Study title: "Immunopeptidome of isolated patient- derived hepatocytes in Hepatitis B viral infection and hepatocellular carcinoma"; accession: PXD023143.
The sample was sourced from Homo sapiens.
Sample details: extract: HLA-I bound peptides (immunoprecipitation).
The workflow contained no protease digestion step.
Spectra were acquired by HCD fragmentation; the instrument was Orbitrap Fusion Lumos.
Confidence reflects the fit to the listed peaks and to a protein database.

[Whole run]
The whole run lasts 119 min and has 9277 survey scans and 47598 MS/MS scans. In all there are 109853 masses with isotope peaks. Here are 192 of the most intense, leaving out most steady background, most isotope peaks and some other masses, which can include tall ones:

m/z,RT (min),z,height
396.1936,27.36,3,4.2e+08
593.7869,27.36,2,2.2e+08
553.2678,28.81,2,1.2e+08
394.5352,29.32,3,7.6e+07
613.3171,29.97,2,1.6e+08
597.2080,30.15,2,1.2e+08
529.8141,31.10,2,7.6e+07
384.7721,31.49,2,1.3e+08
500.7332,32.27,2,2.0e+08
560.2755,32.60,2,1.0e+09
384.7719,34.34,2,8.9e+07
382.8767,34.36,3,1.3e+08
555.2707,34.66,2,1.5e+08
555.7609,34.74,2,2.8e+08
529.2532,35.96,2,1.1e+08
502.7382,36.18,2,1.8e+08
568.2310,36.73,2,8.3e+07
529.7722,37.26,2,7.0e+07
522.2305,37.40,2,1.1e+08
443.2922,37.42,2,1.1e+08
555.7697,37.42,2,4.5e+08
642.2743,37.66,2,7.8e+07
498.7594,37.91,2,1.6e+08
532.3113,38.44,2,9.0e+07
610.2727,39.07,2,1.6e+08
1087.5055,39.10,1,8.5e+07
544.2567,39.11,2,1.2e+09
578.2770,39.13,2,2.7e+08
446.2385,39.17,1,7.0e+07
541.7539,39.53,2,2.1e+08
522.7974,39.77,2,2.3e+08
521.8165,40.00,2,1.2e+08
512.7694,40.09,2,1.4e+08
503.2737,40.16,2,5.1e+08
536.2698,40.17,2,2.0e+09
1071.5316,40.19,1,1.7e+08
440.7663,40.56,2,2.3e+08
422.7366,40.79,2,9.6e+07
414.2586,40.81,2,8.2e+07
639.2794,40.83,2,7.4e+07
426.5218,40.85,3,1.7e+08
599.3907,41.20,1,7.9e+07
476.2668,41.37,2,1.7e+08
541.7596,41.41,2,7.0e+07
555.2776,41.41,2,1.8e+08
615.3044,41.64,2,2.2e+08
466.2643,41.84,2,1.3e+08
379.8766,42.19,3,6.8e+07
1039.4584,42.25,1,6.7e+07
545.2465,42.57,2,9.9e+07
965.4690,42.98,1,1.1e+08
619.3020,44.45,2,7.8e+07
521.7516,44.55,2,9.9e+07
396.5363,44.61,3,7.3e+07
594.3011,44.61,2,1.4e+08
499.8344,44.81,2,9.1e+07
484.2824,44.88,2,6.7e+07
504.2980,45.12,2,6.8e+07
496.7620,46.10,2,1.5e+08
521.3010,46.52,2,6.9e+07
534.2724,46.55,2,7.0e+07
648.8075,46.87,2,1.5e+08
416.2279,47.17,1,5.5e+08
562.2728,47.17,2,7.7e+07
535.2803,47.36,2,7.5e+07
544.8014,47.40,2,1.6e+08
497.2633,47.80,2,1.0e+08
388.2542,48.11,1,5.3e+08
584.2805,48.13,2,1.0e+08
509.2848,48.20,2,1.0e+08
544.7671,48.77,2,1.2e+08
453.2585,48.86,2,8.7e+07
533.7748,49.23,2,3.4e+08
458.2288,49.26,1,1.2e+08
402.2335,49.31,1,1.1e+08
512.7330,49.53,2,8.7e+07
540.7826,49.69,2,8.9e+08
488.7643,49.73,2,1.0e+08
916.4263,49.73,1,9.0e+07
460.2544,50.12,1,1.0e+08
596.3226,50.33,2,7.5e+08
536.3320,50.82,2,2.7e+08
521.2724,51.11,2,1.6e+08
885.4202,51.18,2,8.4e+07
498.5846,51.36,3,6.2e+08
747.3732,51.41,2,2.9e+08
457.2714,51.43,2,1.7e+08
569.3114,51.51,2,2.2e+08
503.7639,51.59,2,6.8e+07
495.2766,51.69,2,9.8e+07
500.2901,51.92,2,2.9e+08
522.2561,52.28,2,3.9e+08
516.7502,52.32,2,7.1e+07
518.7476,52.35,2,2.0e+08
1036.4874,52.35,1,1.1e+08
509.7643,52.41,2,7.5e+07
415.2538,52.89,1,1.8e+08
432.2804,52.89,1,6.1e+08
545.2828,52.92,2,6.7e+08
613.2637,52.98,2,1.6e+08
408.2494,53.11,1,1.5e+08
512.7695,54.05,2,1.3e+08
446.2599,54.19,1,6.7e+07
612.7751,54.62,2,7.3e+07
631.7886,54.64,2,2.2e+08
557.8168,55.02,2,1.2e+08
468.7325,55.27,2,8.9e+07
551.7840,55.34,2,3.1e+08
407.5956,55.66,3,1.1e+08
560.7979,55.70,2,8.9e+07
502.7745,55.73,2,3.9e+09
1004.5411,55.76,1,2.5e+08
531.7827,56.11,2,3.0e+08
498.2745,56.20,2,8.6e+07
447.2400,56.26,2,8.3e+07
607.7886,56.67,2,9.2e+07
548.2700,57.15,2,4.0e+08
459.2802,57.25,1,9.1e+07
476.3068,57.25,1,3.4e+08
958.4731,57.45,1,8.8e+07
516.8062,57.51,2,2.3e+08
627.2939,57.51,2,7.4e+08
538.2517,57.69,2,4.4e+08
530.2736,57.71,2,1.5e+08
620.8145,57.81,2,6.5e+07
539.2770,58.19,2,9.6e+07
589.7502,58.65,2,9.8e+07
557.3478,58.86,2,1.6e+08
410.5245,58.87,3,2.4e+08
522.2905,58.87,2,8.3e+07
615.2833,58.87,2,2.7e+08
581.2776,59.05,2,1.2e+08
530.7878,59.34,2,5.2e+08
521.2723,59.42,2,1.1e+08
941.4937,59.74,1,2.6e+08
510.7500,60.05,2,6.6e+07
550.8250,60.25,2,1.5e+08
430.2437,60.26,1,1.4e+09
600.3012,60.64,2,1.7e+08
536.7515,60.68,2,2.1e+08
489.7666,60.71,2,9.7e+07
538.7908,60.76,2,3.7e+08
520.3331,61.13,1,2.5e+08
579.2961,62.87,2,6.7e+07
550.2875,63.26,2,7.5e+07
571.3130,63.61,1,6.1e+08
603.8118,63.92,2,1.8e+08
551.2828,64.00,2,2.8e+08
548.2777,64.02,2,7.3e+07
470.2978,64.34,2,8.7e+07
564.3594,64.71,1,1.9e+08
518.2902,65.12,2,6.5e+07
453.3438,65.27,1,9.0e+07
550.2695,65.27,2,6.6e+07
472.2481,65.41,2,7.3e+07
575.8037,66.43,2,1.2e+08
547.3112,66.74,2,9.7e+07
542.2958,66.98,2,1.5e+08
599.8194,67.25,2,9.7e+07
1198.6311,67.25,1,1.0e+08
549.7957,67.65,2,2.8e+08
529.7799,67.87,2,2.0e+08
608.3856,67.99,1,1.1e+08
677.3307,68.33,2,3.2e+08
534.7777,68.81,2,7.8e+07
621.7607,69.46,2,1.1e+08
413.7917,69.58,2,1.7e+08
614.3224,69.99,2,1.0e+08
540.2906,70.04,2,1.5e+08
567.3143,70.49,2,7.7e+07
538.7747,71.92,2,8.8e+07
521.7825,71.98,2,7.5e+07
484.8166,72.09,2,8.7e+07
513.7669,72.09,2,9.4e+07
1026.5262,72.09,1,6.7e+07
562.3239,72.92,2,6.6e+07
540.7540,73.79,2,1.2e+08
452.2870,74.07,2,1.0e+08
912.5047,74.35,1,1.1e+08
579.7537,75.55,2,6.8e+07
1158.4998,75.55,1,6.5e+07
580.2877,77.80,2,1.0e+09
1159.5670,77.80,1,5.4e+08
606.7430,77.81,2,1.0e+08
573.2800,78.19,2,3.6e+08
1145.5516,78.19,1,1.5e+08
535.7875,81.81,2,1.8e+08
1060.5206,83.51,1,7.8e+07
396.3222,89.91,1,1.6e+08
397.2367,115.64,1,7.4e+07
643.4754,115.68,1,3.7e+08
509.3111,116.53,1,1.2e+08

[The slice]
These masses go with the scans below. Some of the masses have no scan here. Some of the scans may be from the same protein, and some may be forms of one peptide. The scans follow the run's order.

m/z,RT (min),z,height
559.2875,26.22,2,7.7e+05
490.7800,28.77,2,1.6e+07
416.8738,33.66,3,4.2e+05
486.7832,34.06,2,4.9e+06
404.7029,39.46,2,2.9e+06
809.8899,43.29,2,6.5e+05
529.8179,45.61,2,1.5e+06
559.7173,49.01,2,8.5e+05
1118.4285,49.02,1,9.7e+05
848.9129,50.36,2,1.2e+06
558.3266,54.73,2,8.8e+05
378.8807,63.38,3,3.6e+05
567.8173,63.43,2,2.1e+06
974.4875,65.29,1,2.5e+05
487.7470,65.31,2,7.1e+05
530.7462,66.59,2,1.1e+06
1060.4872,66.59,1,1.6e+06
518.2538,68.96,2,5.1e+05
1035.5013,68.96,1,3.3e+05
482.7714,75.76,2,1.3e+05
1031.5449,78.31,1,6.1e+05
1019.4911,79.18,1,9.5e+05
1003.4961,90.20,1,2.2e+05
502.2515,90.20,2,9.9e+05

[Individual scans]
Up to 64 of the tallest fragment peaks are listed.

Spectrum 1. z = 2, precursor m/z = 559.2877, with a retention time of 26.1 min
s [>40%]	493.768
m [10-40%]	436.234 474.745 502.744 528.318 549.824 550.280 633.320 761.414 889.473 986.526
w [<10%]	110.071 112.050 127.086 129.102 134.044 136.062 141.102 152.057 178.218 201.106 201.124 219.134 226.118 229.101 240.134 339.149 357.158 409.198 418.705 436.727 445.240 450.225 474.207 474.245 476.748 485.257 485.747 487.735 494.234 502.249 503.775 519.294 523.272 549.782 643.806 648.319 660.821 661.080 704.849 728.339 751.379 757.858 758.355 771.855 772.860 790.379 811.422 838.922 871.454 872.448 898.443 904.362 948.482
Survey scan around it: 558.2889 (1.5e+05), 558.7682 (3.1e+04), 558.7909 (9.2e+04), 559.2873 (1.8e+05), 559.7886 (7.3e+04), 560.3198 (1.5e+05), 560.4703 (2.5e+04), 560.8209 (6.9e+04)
Potential peptides:
1. MPQKERESI (confident)
From: Eukaryotic initiation factor 4A-III (EIF4A3, P38919)
Assigned peaks: {"493.768": "y8++", "986.526": "y8+", "761.414": "y6+", "889.473": "y7+", "550.280": "prec-H2O++", "633.320": "y5+", "436.234": "y7-H2O++", "436.727": "y7-NH3++", "219.134": "y2+", "226.118": "PQ internal", "450.225": "b7++", "445.240": "y7++", "485.257": "b4+", "229.101": "b2+", "201.106": "a2+", "872.448": "y7-NH3+", "357.158": "b3+", "201.124": "y2-H2O+", "339.149": "b3-H2O+"}

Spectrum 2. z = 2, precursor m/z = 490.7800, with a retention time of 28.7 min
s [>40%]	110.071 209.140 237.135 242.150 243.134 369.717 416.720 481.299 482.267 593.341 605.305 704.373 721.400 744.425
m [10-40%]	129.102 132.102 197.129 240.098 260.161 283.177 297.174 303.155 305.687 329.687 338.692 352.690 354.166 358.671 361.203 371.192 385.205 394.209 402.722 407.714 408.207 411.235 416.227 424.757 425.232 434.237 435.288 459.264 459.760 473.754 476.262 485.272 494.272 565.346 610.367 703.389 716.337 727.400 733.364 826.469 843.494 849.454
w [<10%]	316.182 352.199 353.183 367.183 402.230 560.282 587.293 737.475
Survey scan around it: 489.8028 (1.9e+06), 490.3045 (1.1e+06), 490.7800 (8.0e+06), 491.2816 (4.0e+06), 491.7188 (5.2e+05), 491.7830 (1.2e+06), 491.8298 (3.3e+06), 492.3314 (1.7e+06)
Potential peptides:
1. HVKEVQQL (confident)
From: Ribosome-binding protein 1 (RRBP1, Q9P2E9)
Assigned peaks: {"721.400": "b6+", "482.267": "prec-NH3++", "242.150": "y2-H2O+", "237.135": "b2+", "243.134": "y2-NH3+", "209.140": "a2+", "110.071": "Imm-H", "744.425": "y6+", "593.341": "b5+", "704.373": "b6-NH3+", "416.720": "b7-NH3++", "425.232": "b7++", "476.262": "b4-H2O+", "361.203": "b6++", "260.161": "y2+", "843.494": "y7+", "416.227": "b7-H2O++", "494.272": "b4+", "727.400": "y6-NH3+", "132.102": "y1+", "485.272": "KEVQ internal", "826.469": "y7-NH3+", "352.690": "b6-NH3++", "565.346": "a5+", "371.192": "y3-NH3+", "703.389": "b6-H2O+", "849.454": "b7+", "297.174": "b5++", "352.199": "b6-H2O++"}

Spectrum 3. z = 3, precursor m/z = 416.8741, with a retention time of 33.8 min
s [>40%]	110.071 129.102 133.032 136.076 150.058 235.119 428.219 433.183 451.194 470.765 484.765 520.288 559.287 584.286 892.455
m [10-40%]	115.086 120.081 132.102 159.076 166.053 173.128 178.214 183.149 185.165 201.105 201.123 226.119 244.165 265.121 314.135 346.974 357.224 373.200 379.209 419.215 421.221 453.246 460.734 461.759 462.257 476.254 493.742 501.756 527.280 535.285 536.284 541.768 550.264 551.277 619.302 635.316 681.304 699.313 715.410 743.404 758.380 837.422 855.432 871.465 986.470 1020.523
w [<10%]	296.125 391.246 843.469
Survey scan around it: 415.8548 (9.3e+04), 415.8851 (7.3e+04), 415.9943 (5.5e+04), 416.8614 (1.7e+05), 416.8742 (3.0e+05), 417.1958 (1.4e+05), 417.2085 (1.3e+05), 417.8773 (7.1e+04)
Relative to scan 1, the neutral mass is about 131.04 Da heavier. Moved by the same mass, divided by the ion's charge: scan 1's y6+ to 892.455 (y7+ here), y7+ to 1020.523 (y8+ here), y8++ to 559.287 (y9++ here).
Potential peptides:
1. MPQKERESIM (confident)
From: Eukaryotic initiation factor 4A-III (EIF4A3, P38919)
Assigned peaks: {"150.058": "y1+", "559.287": "y9++", "892.455": "y7+", "635.316": "y5+", "493.742": "b8++", "541.768": "b9-NH3++", "501.756": "y8-H2O++", "986.470": "b8+", "1020.523": "y8+", "201.105": "a2+"}

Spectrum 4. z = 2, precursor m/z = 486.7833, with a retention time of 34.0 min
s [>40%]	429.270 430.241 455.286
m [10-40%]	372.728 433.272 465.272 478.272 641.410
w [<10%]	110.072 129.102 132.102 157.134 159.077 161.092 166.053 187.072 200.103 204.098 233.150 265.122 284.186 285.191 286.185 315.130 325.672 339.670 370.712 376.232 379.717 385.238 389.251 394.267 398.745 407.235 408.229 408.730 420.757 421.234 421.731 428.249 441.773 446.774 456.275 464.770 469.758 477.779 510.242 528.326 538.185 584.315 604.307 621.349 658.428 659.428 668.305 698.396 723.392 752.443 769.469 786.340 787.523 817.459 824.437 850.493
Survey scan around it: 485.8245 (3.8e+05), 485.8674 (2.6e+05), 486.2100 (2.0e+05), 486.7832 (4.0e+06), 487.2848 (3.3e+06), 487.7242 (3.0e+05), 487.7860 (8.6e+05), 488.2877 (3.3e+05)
Potential peptides:
1. DAQLRRTL (confident)
From: Serine/threonine-protein kinase WNK1 (WNK1, Q9H4A3)
Assigned peaks: {"429.270": "y7++", "641.410": "y5-NH3+", "478.272": "prec-NH3++", "159.077": "a2+", "769.469": "y6-NH3+", "528.326": "y4-NH3+", "187.072": "b2+", "477.779": "prec-H2O++", "370.712": "b6++", "315.130": "b3+", "389.251": "y3+", "421.234": "b7++", "132.102": "y1+", "385.238": "y6-NH3++", "233.150": "y2+", "420.757": "y7-NH3++", "824.437": "b7-NH3+", "723.392": "b6-NH3+", "584.315": "b5+"}

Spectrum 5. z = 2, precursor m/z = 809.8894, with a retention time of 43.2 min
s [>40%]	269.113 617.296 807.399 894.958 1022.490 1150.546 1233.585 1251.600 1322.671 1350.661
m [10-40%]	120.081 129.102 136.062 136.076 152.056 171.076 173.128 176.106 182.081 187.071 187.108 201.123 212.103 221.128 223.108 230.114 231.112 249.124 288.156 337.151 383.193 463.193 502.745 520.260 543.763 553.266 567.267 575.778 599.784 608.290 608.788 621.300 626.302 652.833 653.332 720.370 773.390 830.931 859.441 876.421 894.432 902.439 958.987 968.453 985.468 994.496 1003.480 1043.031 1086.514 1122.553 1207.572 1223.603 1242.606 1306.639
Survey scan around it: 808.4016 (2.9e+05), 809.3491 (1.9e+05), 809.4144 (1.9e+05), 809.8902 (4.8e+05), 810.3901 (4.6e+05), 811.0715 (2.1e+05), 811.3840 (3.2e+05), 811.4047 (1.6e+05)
Potential peptides:
1. FTESRVSSQQTVSY (confident)
From: Serine/threonine-protein kinase WNK1 (WNK1, Q9H4A3)
Assigned peaks: {"269.113": "y2+", "1022.490": "b9+", "1150.546": "b10+", "617.296": "b11-H2O++", "1251.600": "b11+", "1350.661": "b12+", "1233.585": "b11-H2O+", "1322.671": "a12+", "807.399": "b7+", "182.081": "y1+", "626.302": "b11++", "720.370": "b6+", "994.496": "a9+", "221.128": "a2+", "575.778": "b10++", "894.432": "b8+", "249.124": "b2+", "621.300": "b5+", "120.081": "Imm-F", "187.108": "VS internal", "212.103": "QT-H2O internal", "1223.603": "y11-H2O+", "1122.553": "a10+", "876.421": "b8-H2O+", "231.112": "b2-H2O+", "502.745": "b9-H2O++", "201.123": "TV internal", "136.076": "Imm-Y", "230.114": "QT internal", "173.128": "TV-CO internal", "567.267": "b10-NH3++", "288.156": "TVS internal"}

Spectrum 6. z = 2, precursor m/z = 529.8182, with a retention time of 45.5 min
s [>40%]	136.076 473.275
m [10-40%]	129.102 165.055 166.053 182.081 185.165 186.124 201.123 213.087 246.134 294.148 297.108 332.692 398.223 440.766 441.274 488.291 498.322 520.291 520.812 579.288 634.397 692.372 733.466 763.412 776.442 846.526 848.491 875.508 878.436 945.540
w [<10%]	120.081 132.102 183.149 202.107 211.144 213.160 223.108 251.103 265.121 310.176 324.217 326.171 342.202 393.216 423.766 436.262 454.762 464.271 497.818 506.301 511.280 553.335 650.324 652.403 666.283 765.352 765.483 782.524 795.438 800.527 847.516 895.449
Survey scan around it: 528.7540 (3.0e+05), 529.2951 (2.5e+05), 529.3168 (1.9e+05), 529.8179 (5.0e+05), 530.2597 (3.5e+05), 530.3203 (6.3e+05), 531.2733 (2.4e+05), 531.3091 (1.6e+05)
Potential peptides:
1. LPDVKIVKM[+15.9949] (confident)
From: UDP-N-acetylglucosamine--peptide N-acetylglucosaminyltransferase 110 kDa subunit (OGT, O15294)
Assigned peaks: {"473.275": "y8++", "166.053": "y1+", "848.491": "y7+", "488.291": "y4-H2O+", "441.274": "y8-CH4SO++", "520.812": "prec-H2O++", "945.540": "y8+", "294.148": "y2+", "733.466": "y6+", "634.397": "y5+", "553.335": "b5+", "497.818": "prec-CH4SO++", "765.483": "b7+", "183.149": "a2+", "652.403": "PDVKIV internal", "464.271": "y8-H2O++", "326.171": "b3+", "211.144": "b2+", "506.301": "y4+", "393.216": "y3+"}

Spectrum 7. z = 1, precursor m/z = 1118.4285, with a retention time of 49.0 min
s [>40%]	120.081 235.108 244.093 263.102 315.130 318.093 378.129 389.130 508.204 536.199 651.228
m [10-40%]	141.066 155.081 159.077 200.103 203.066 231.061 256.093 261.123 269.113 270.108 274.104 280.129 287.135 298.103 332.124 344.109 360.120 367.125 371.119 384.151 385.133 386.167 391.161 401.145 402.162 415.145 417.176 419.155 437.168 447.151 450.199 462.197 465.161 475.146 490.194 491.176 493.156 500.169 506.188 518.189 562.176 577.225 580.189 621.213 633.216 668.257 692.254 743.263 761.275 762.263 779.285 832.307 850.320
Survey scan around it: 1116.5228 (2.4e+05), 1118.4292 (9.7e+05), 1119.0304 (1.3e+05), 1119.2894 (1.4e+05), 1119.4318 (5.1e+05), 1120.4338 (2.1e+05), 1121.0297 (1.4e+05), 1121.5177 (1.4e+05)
Potential peptides:
1. ASDDFDQASY (confident)
From: Pleckstrin homology-like domain family B member 2 (PHLDB2, Q86SQ0)
Assigned peaks: {"389.130": "b4+", "318.093": "SDD internal", "120.081": "Imm-F", "508.204": "a5+", "378.129": "DDF internal", "315.130": "DQA internal", "651.228": "b6+", "536.199": "b5+", "761.275": "b7-H2O+", "391.161": "FDQ internal", "633.216": "b6-H2O+", "493.156": "DDFD internal", "450.199": "y4-H2O+", "779.285": "b7+", "159.077": "b2+", "850.320": "b8+", "518.189": "b5-H2O+", "832.307": "b8-H2O+", "465.161": "SDDF internal", "274.104": "b3+", "462.197": "FDQA internal", "269.113": "y2+", "287.135": "QAS internal", "762.263": "b7-NH3+", "506.188": "DFDQ internal", "402.162": "DQAS internal"}

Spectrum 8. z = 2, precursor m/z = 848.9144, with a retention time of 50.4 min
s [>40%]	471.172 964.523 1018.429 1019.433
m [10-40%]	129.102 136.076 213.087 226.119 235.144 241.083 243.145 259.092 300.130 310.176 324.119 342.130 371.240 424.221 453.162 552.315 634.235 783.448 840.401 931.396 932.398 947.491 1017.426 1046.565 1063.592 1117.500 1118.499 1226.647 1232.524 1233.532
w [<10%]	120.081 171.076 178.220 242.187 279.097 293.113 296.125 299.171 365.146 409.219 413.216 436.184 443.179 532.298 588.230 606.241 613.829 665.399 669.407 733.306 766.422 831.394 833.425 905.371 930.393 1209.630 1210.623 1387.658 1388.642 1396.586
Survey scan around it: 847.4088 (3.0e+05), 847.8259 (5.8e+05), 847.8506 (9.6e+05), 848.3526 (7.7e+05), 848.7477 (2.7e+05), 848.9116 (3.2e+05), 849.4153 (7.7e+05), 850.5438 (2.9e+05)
Potential peptides:
1. [-17.0265]-QTEEYVNGQLKNKY (confident)
From: U6 snRNA-associated Sm-like protein LSm6 (LSM6, P62312)
Assigned peaks: {"471.172": "b4+", "964.523": "y8+", "634.235": "b5+", "342.130": "b3+", "259.092": "EE internal", "1063.592": "y9+", "136.076": "Imm-Y", "840.401": "prec-NH3++", "552.315": "y4+", "324.119": "b3-H2O+", "241.083": "EE-H2O internal", "243.145": "KN internal", "424.221": "y3+", "453.162": "b4-H2O+", "371.240": "KNK internal", "310.176": "y2+", "300.130": "NGQ internal", "213.087": "b2+", "1046.565": "y9-NH3+", "947.491": "y8-NH3+", "1226.647": "y10+", "733.306": "b6+", "606.241": "a5+", "665.399": "y5+", "293.113": "EY internal", "443.179": "a4+", "299.171": "GQL internal", "613.829": "y10++", "413.216": "NGQL internal", "1210.623": "y10-NH3+ isotope", "1387.658": "b12+", "242.187": "LK internal", "532.298": "y9++", "1209.630": "y10-NH3+"}

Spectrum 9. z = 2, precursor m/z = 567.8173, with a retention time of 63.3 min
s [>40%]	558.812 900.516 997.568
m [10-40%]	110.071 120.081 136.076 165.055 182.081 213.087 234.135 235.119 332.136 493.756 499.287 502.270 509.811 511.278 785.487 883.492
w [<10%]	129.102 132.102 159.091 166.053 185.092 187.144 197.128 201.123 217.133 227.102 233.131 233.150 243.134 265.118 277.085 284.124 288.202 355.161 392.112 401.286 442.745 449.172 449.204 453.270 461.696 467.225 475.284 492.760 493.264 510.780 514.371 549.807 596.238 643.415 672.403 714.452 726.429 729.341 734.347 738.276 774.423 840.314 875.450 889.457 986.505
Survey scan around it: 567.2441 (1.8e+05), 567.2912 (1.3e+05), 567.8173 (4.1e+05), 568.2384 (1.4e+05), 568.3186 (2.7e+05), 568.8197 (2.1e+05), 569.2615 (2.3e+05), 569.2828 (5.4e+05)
Potential peptides:
1. HPDAAEILRL (confident)
From: CAP-Gly domain-containing linker protein 2 (CLIP2, Q9UDT6)
Assigned peaks: {"558.812": "prec-H2O++", "997.568": "y9+", "900.516": "y8+", "110.071": "Imm-H", "785.487": "y7+", "499.287": "y9++", "235.119": "b2+", "502.270": "b9++", "493.756": "b9-NH3++", "332.136": "b3-H2O+", "213.087": "PD internal", "883.492": "y8-NH3+", "132.102": "y1+", "643.415": "y5+", "714.452": "y6+", "514.371": "y4+", "284.124": "PDA internal", "243.134": "EI internal", "185.092": "PD-CO internal", "986.505": "b9-NH3+", "493.264": "b9-H2O++", "734.347": "b7+", "355.161": "PDAA internal", "401.286": "y3+", "288.202": "y2+"}

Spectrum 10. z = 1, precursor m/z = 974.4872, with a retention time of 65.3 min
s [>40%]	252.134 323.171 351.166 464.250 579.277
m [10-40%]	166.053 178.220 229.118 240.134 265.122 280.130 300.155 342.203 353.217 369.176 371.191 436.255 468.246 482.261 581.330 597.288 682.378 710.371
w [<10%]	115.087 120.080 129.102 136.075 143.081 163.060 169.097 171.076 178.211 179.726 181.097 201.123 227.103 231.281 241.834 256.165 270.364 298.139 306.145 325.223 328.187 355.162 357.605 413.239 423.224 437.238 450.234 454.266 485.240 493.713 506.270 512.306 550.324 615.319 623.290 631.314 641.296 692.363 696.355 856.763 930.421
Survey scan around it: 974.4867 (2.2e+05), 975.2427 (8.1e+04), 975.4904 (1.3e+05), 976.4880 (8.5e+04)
Potential peptides:
1. EPAAIDLVM[+15.9949] (confident)
From: ATP-dependent RNA helicase SUPV3L1, mitochondrial (SUPV3L1, Q8IYB8)
Assigned peaks: {"351.166": "b4-H2O+", "464.250": "b5-H2O+", "579.277": "b6-H2O+", "265.122": "y2+", "710.371": "b7+", "240.134": "PAA internal", "166.053": "y1+", "369.176": "b4+", "468.246": "PAAID internal", "597.288": "b6+", "353.217": "PAAI internal", "371.191": "AAID internal", "300.155": "AID internal", "482.261": "b5+", "229.118": "ID internal", "682.378": "a7+", "342.203": "IDL internal", "581.330": "PAAIDL internal", "328.187": "DLV internal", "454.266": "a5+", "169.097": "PA internal", "692.363": "b7-H2O+", "143.081": "AA internal", "413.239": "AIDL internal", "256.165": "AAI internal", "201.123": "y2-CH4SO+", "227.103": "b2+", "115.087": "AA-CO internal", "298.139": "b3+"}

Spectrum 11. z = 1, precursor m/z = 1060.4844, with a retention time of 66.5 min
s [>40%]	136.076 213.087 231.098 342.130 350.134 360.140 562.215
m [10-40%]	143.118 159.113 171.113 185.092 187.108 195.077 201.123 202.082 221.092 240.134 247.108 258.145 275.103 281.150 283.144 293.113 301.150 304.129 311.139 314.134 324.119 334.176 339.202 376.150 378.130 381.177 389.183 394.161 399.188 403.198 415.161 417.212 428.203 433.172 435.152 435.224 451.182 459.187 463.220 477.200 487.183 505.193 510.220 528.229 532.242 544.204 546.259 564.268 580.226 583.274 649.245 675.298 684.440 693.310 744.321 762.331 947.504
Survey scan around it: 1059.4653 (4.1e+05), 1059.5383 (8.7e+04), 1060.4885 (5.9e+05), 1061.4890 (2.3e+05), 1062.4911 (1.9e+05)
Potential peptides:
1. ETEYGLSVY (confident)
From: DNA replication licensing factor MCM3 (MCM3, P25205)
Assigned peaks: {"136.076": "Imm-Y", "562.215": "b5-H2O+", "231.098": "b2+", "360.140": "b3+", "350.134": "EYG internal", "505.193": "b4-H2O+", "675.298": "b6-H2O+", "258.145": "GLS internal", "762.331": "b7-H2O+", "580.226": "b5+", "281.150": "y2+", "240.134": "GLS-H2O internal", "334.176": "YGL internal", "451.182": "TEYG internal", "376.150": "TEY-H2O internal", "394.161": "TEY internal", "463.220": "EYGL internal", "693.310": "b6+"}

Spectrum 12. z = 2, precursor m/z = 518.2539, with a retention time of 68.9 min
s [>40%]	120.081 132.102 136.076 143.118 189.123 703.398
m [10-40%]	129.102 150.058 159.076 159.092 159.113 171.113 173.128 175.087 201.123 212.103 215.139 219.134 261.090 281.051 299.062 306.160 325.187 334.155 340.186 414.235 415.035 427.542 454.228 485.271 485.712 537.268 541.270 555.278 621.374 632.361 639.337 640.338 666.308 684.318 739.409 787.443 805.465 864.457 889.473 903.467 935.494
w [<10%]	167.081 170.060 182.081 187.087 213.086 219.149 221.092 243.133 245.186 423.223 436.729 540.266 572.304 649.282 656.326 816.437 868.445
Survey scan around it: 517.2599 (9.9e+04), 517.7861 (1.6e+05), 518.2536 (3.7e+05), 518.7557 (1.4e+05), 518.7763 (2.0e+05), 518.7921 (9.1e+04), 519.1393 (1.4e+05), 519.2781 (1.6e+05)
Potential peptides:
1. NPLETEYGL (confident)
From: DNA replication licensing factor MCM3 (MCM3, P25205)
Assigned peaks: {"132.102": "y1+", "136.076": "Imm-Y", "189.123": "y2+", "666.308": "b6-H2O+", "684.318": "b6+", "454.228": "b4+", "325.187": "b3+", "171.113": "y2-H2O+", "340.186": "PLE internal", "537.268": "b5-H2O+", "212.103": "b2+", "555.278": "b5+", "656.326": "a6+"}

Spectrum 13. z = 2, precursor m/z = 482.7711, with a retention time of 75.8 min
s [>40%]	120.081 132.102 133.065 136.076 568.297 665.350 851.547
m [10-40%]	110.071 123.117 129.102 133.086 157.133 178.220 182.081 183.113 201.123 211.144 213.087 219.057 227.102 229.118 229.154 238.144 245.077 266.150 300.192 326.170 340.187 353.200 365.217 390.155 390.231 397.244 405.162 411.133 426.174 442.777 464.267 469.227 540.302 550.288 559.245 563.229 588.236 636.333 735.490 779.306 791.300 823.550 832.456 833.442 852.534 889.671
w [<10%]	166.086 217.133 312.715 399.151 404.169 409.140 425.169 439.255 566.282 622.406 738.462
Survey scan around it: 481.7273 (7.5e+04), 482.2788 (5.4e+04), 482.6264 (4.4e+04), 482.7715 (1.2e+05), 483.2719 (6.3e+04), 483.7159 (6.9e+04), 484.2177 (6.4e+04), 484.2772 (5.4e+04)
Potential peptides:
1. LPDLEPAPL (probable)
From: Cytosolic iron-sulfur assembly component 3 (CIAO3, Q9H6Q4)
Assigned peaks: {"132.102": "y1+", "568.297": "b5+", "665.350": "b6+", "397.244": "y4+", "229.154": "y2+", "833.442": "b8+", "550.288": "b5-H2O+", "340.187": "LEP internal", "266.150": "PAP internal", "540.302": "a5+", "326.170": "b3+", "211.144": "b2+", "300.192": "y3+", "439.255": "b4+"}

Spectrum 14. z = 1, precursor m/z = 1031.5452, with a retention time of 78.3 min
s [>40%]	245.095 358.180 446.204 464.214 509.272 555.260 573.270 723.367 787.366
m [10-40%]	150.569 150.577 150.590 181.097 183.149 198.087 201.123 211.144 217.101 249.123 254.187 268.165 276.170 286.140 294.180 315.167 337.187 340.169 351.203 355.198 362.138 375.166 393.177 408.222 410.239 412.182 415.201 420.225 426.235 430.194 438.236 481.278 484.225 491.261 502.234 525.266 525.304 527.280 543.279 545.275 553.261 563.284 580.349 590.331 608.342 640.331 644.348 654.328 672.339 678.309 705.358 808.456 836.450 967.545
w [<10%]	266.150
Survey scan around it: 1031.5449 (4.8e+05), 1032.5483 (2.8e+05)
Potential peptides:
1. M[+15.9949]PLGSAVDIL (confident)
From: DNA replication licensing factor MCM3 (MCM3, P25205)
Assigned peaks: {"723.367": "b8-CH4SO+", "245.095": "b2+", "358.180": "b3+", "509.272": "b6-CH4SO+", "787.366": "b8+", "555.260": "b6-H2O+", "573.270": "b6+", "967.545": "prec-CH4SO+", "608.342": "b7-CH4SO+", "415.201": "b4+", "294.180": "b3-CH4SO+", "351.203": "b4-CH4SO+", "181.097": "b2-CH4SO+", "502.234": "b5+", "672.339": "b7+", "426.235": "PLGSA internal", "525.304": "PLGSAV internal", "836.450": "b9-CH4SO+", "268.165": "PLG internal", "438.236": "b5-CH4SO+", "484.225": "b5-H2O+", "286.140": "AVD internal", "355.198": "PLGS internal", "654.328": "b7-H2O+", "217.101": "a2+", "545.275": "a6+", "644.348": "a7+", "315.167": "GSAV internal"}

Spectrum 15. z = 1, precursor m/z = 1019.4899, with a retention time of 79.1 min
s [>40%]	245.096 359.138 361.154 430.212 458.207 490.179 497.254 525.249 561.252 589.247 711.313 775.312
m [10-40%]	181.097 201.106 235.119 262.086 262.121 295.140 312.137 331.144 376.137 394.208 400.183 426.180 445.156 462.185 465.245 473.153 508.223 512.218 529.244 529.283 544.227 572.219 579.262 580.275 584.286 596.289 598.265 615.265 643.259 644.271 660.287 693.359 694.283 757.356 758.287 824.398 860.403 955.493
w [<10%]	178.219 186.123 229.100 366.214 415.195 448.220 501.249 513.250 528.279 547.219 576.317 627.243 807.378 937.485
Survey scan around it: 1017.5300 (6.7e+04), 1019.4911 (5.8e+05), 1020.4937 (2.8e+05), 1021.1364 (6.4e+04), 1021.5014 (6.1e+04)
Potential peptides:
1. MPM[+15.9949]NVADLI (likely)
2. M[+15.9949]PMNVADLI (unlikely)
From: Eukaryotic initiation factor 4A-III (EIF4A3, P38919) (or a close relative)
Assigned peaks (best match): {"561.252": "a5+", "490.179": "b4+", "458.207": "PM[+15.9949]NV internal", "589.247": "b5+", "359.138": "PM[+15.9949]N internal", "711.313": "b7-CH4SO+", "775.312": "b7+", "361.154": "M[+15.9949]NV internal", "525.249": "b5-CH4SO+", "644.271": "PM[+15.9949]NVAD internal", "426.180": "b4-CH4SO+", "529.244": "PM[+15.9949]NVA internal", "462.185": "a4+", "312.137": "b3-CH4SO+", "572.219": "b5-NH3+", "473.153": "b4-NH3+", "660.287": "b6+", "955.493": "prec-CH4SO+", "643.259": "b6-NH3+", "824.398": "b8-CH4SO+", "201.106": "a2+", "376.137": "b3+", "758.287": "b7-NH3+", "596.289": "b6-CH4SO+", "400.183": "NVAD internal", "229.100": "b2+"}

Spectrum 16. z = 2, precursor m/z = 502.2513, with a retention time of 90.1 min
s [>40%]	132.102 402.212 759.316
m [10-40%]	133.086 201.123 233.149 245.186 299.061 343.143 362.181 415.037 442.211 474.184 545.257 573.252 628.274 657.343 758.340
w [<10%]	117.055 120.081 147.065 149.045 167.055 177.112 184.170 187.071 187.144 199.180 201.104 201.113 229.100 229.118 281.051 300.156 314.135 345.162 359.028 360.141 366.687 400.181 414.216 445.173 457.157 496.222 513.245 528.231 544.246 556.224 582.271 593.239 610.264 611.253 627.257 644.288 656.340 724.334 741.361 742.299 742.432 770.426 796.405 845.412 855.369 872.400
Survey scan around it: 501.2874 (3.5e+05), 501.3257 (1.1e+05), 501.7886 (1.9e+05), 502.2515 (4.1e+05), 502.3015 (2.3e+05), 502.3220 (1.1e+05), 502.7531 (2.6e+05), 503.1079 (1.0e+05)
Potential peptides:
1. MPMNVADLI (confident)
From: Eukaryotic initiation factor 4A-III (EIF4A3, P38919) (or a close relative)
Assigned peaks: {"759.316": "b7+", "132.102": "y1+", "573.252": "b5+", "628.274": "PMNVAD internal", "245.186": "y2+", "442.211": "PMNV internal", "343.143": "PMN internal", "474.184": "b4+", "545.257": "a5+", "644.288": "b6+", "513.245": "PMNVA internal", "229.100": "b2+", "556.224": "b5-NH3+", "872.400": "b8+", "360.141": "b3+", "457.157": "b4-NH3+", "400.181": "NVAD internal", "855.369": "b8-NH3+", "627.257": "b6-NH3+", "345.162": "MNV internal", "201.104": "a2+", "300.156": "ADL internal"}

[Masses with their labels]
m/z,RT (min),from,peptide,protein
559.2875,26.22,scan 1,MPQKERESI,EIF4A3
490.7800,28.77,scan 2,HVKEVQQL,RRBP1
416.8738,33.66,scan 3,MPQKERESIM,EIF4A3
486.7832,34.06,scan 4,DAQLRRTL,WNK1
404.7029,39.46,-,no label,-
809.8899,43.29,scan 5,FTESRVSSQQTVSY,WNK1
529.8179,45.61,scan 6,LPDVKIVKM[+15.9949],OGT
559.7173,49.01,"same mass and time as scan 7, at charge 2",ASDDFDQASY,PHLDB2
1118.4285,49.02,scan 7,ASDDFDQASY,PHLDB2
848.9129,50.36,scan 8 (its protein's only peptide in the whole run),[-17.0265]-QTEEYVNGQLKNKY,LSM6 (rests on one peptide)
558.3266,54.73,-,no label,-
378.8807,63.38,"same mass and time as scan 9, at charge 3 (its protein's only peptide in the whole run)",HPDAAEILRL,CLIP2 (rests on one peptide)
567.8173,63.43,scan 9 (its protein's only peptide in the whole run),HPDAAEILRL,CLIP2 (rests on one peptide)
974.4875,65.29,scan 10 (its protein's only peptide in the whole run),EPAAIDLVM[+15.9949],SUPV3L1 (rests on one peptide)
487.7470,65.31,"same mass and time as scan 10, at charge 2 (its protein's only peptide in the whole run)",EPAAIDLVM[+15.9949],SUPV3L1 (rests on one peptide)
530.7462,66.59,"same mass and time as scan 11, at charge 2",ETEYGLSVY,MCM3
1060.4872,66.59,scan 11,ETEYGLSVY,MCM3
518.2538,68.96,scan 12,NPLETEYGL,MCM3
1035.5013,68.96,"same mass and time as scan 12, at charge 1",NPLETEYGL,MCM3
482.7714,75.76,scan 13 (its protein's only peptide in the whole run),LPDLEPAPL,CIAO3 (rests on one peptide)
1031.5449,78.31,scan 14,M[+15.9949]PLGSAVDIL,MCM3
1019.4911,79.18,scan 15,MPM[+15.9949]NVADLI (site uncertain),EIF4A3 (or a close relative)
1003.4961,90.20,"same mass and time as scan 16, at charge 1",MPMNVADLI,EIF4A3 (or a close relative)
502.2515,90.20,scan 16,MPMNVADLI,EIF4A3 (or a close relative)

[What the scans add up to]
- Scans 1, 3, 15 and 16: 3 peptides of Eukaryotic initiation factor 4A-III (EIF4A3, P38919). These scans cover residues 311-320 and 403-411 of its 411 residues. 1 of the peptides could also come from a close relative.
- Scans 4 and 5: 2 peptides of Serine/threonine-protein kinase WNK1 (WNK1, Q9H4A3). These scans cover residues 664-677 and 1797-1804 of its 2382 residues.
- Scans 11, 12 and 14: 3 peptides of DNA replication licensing factor MCM3 (MCM3, P25205). These scans cover residues 182-193 and 518-527 of its 808 residues.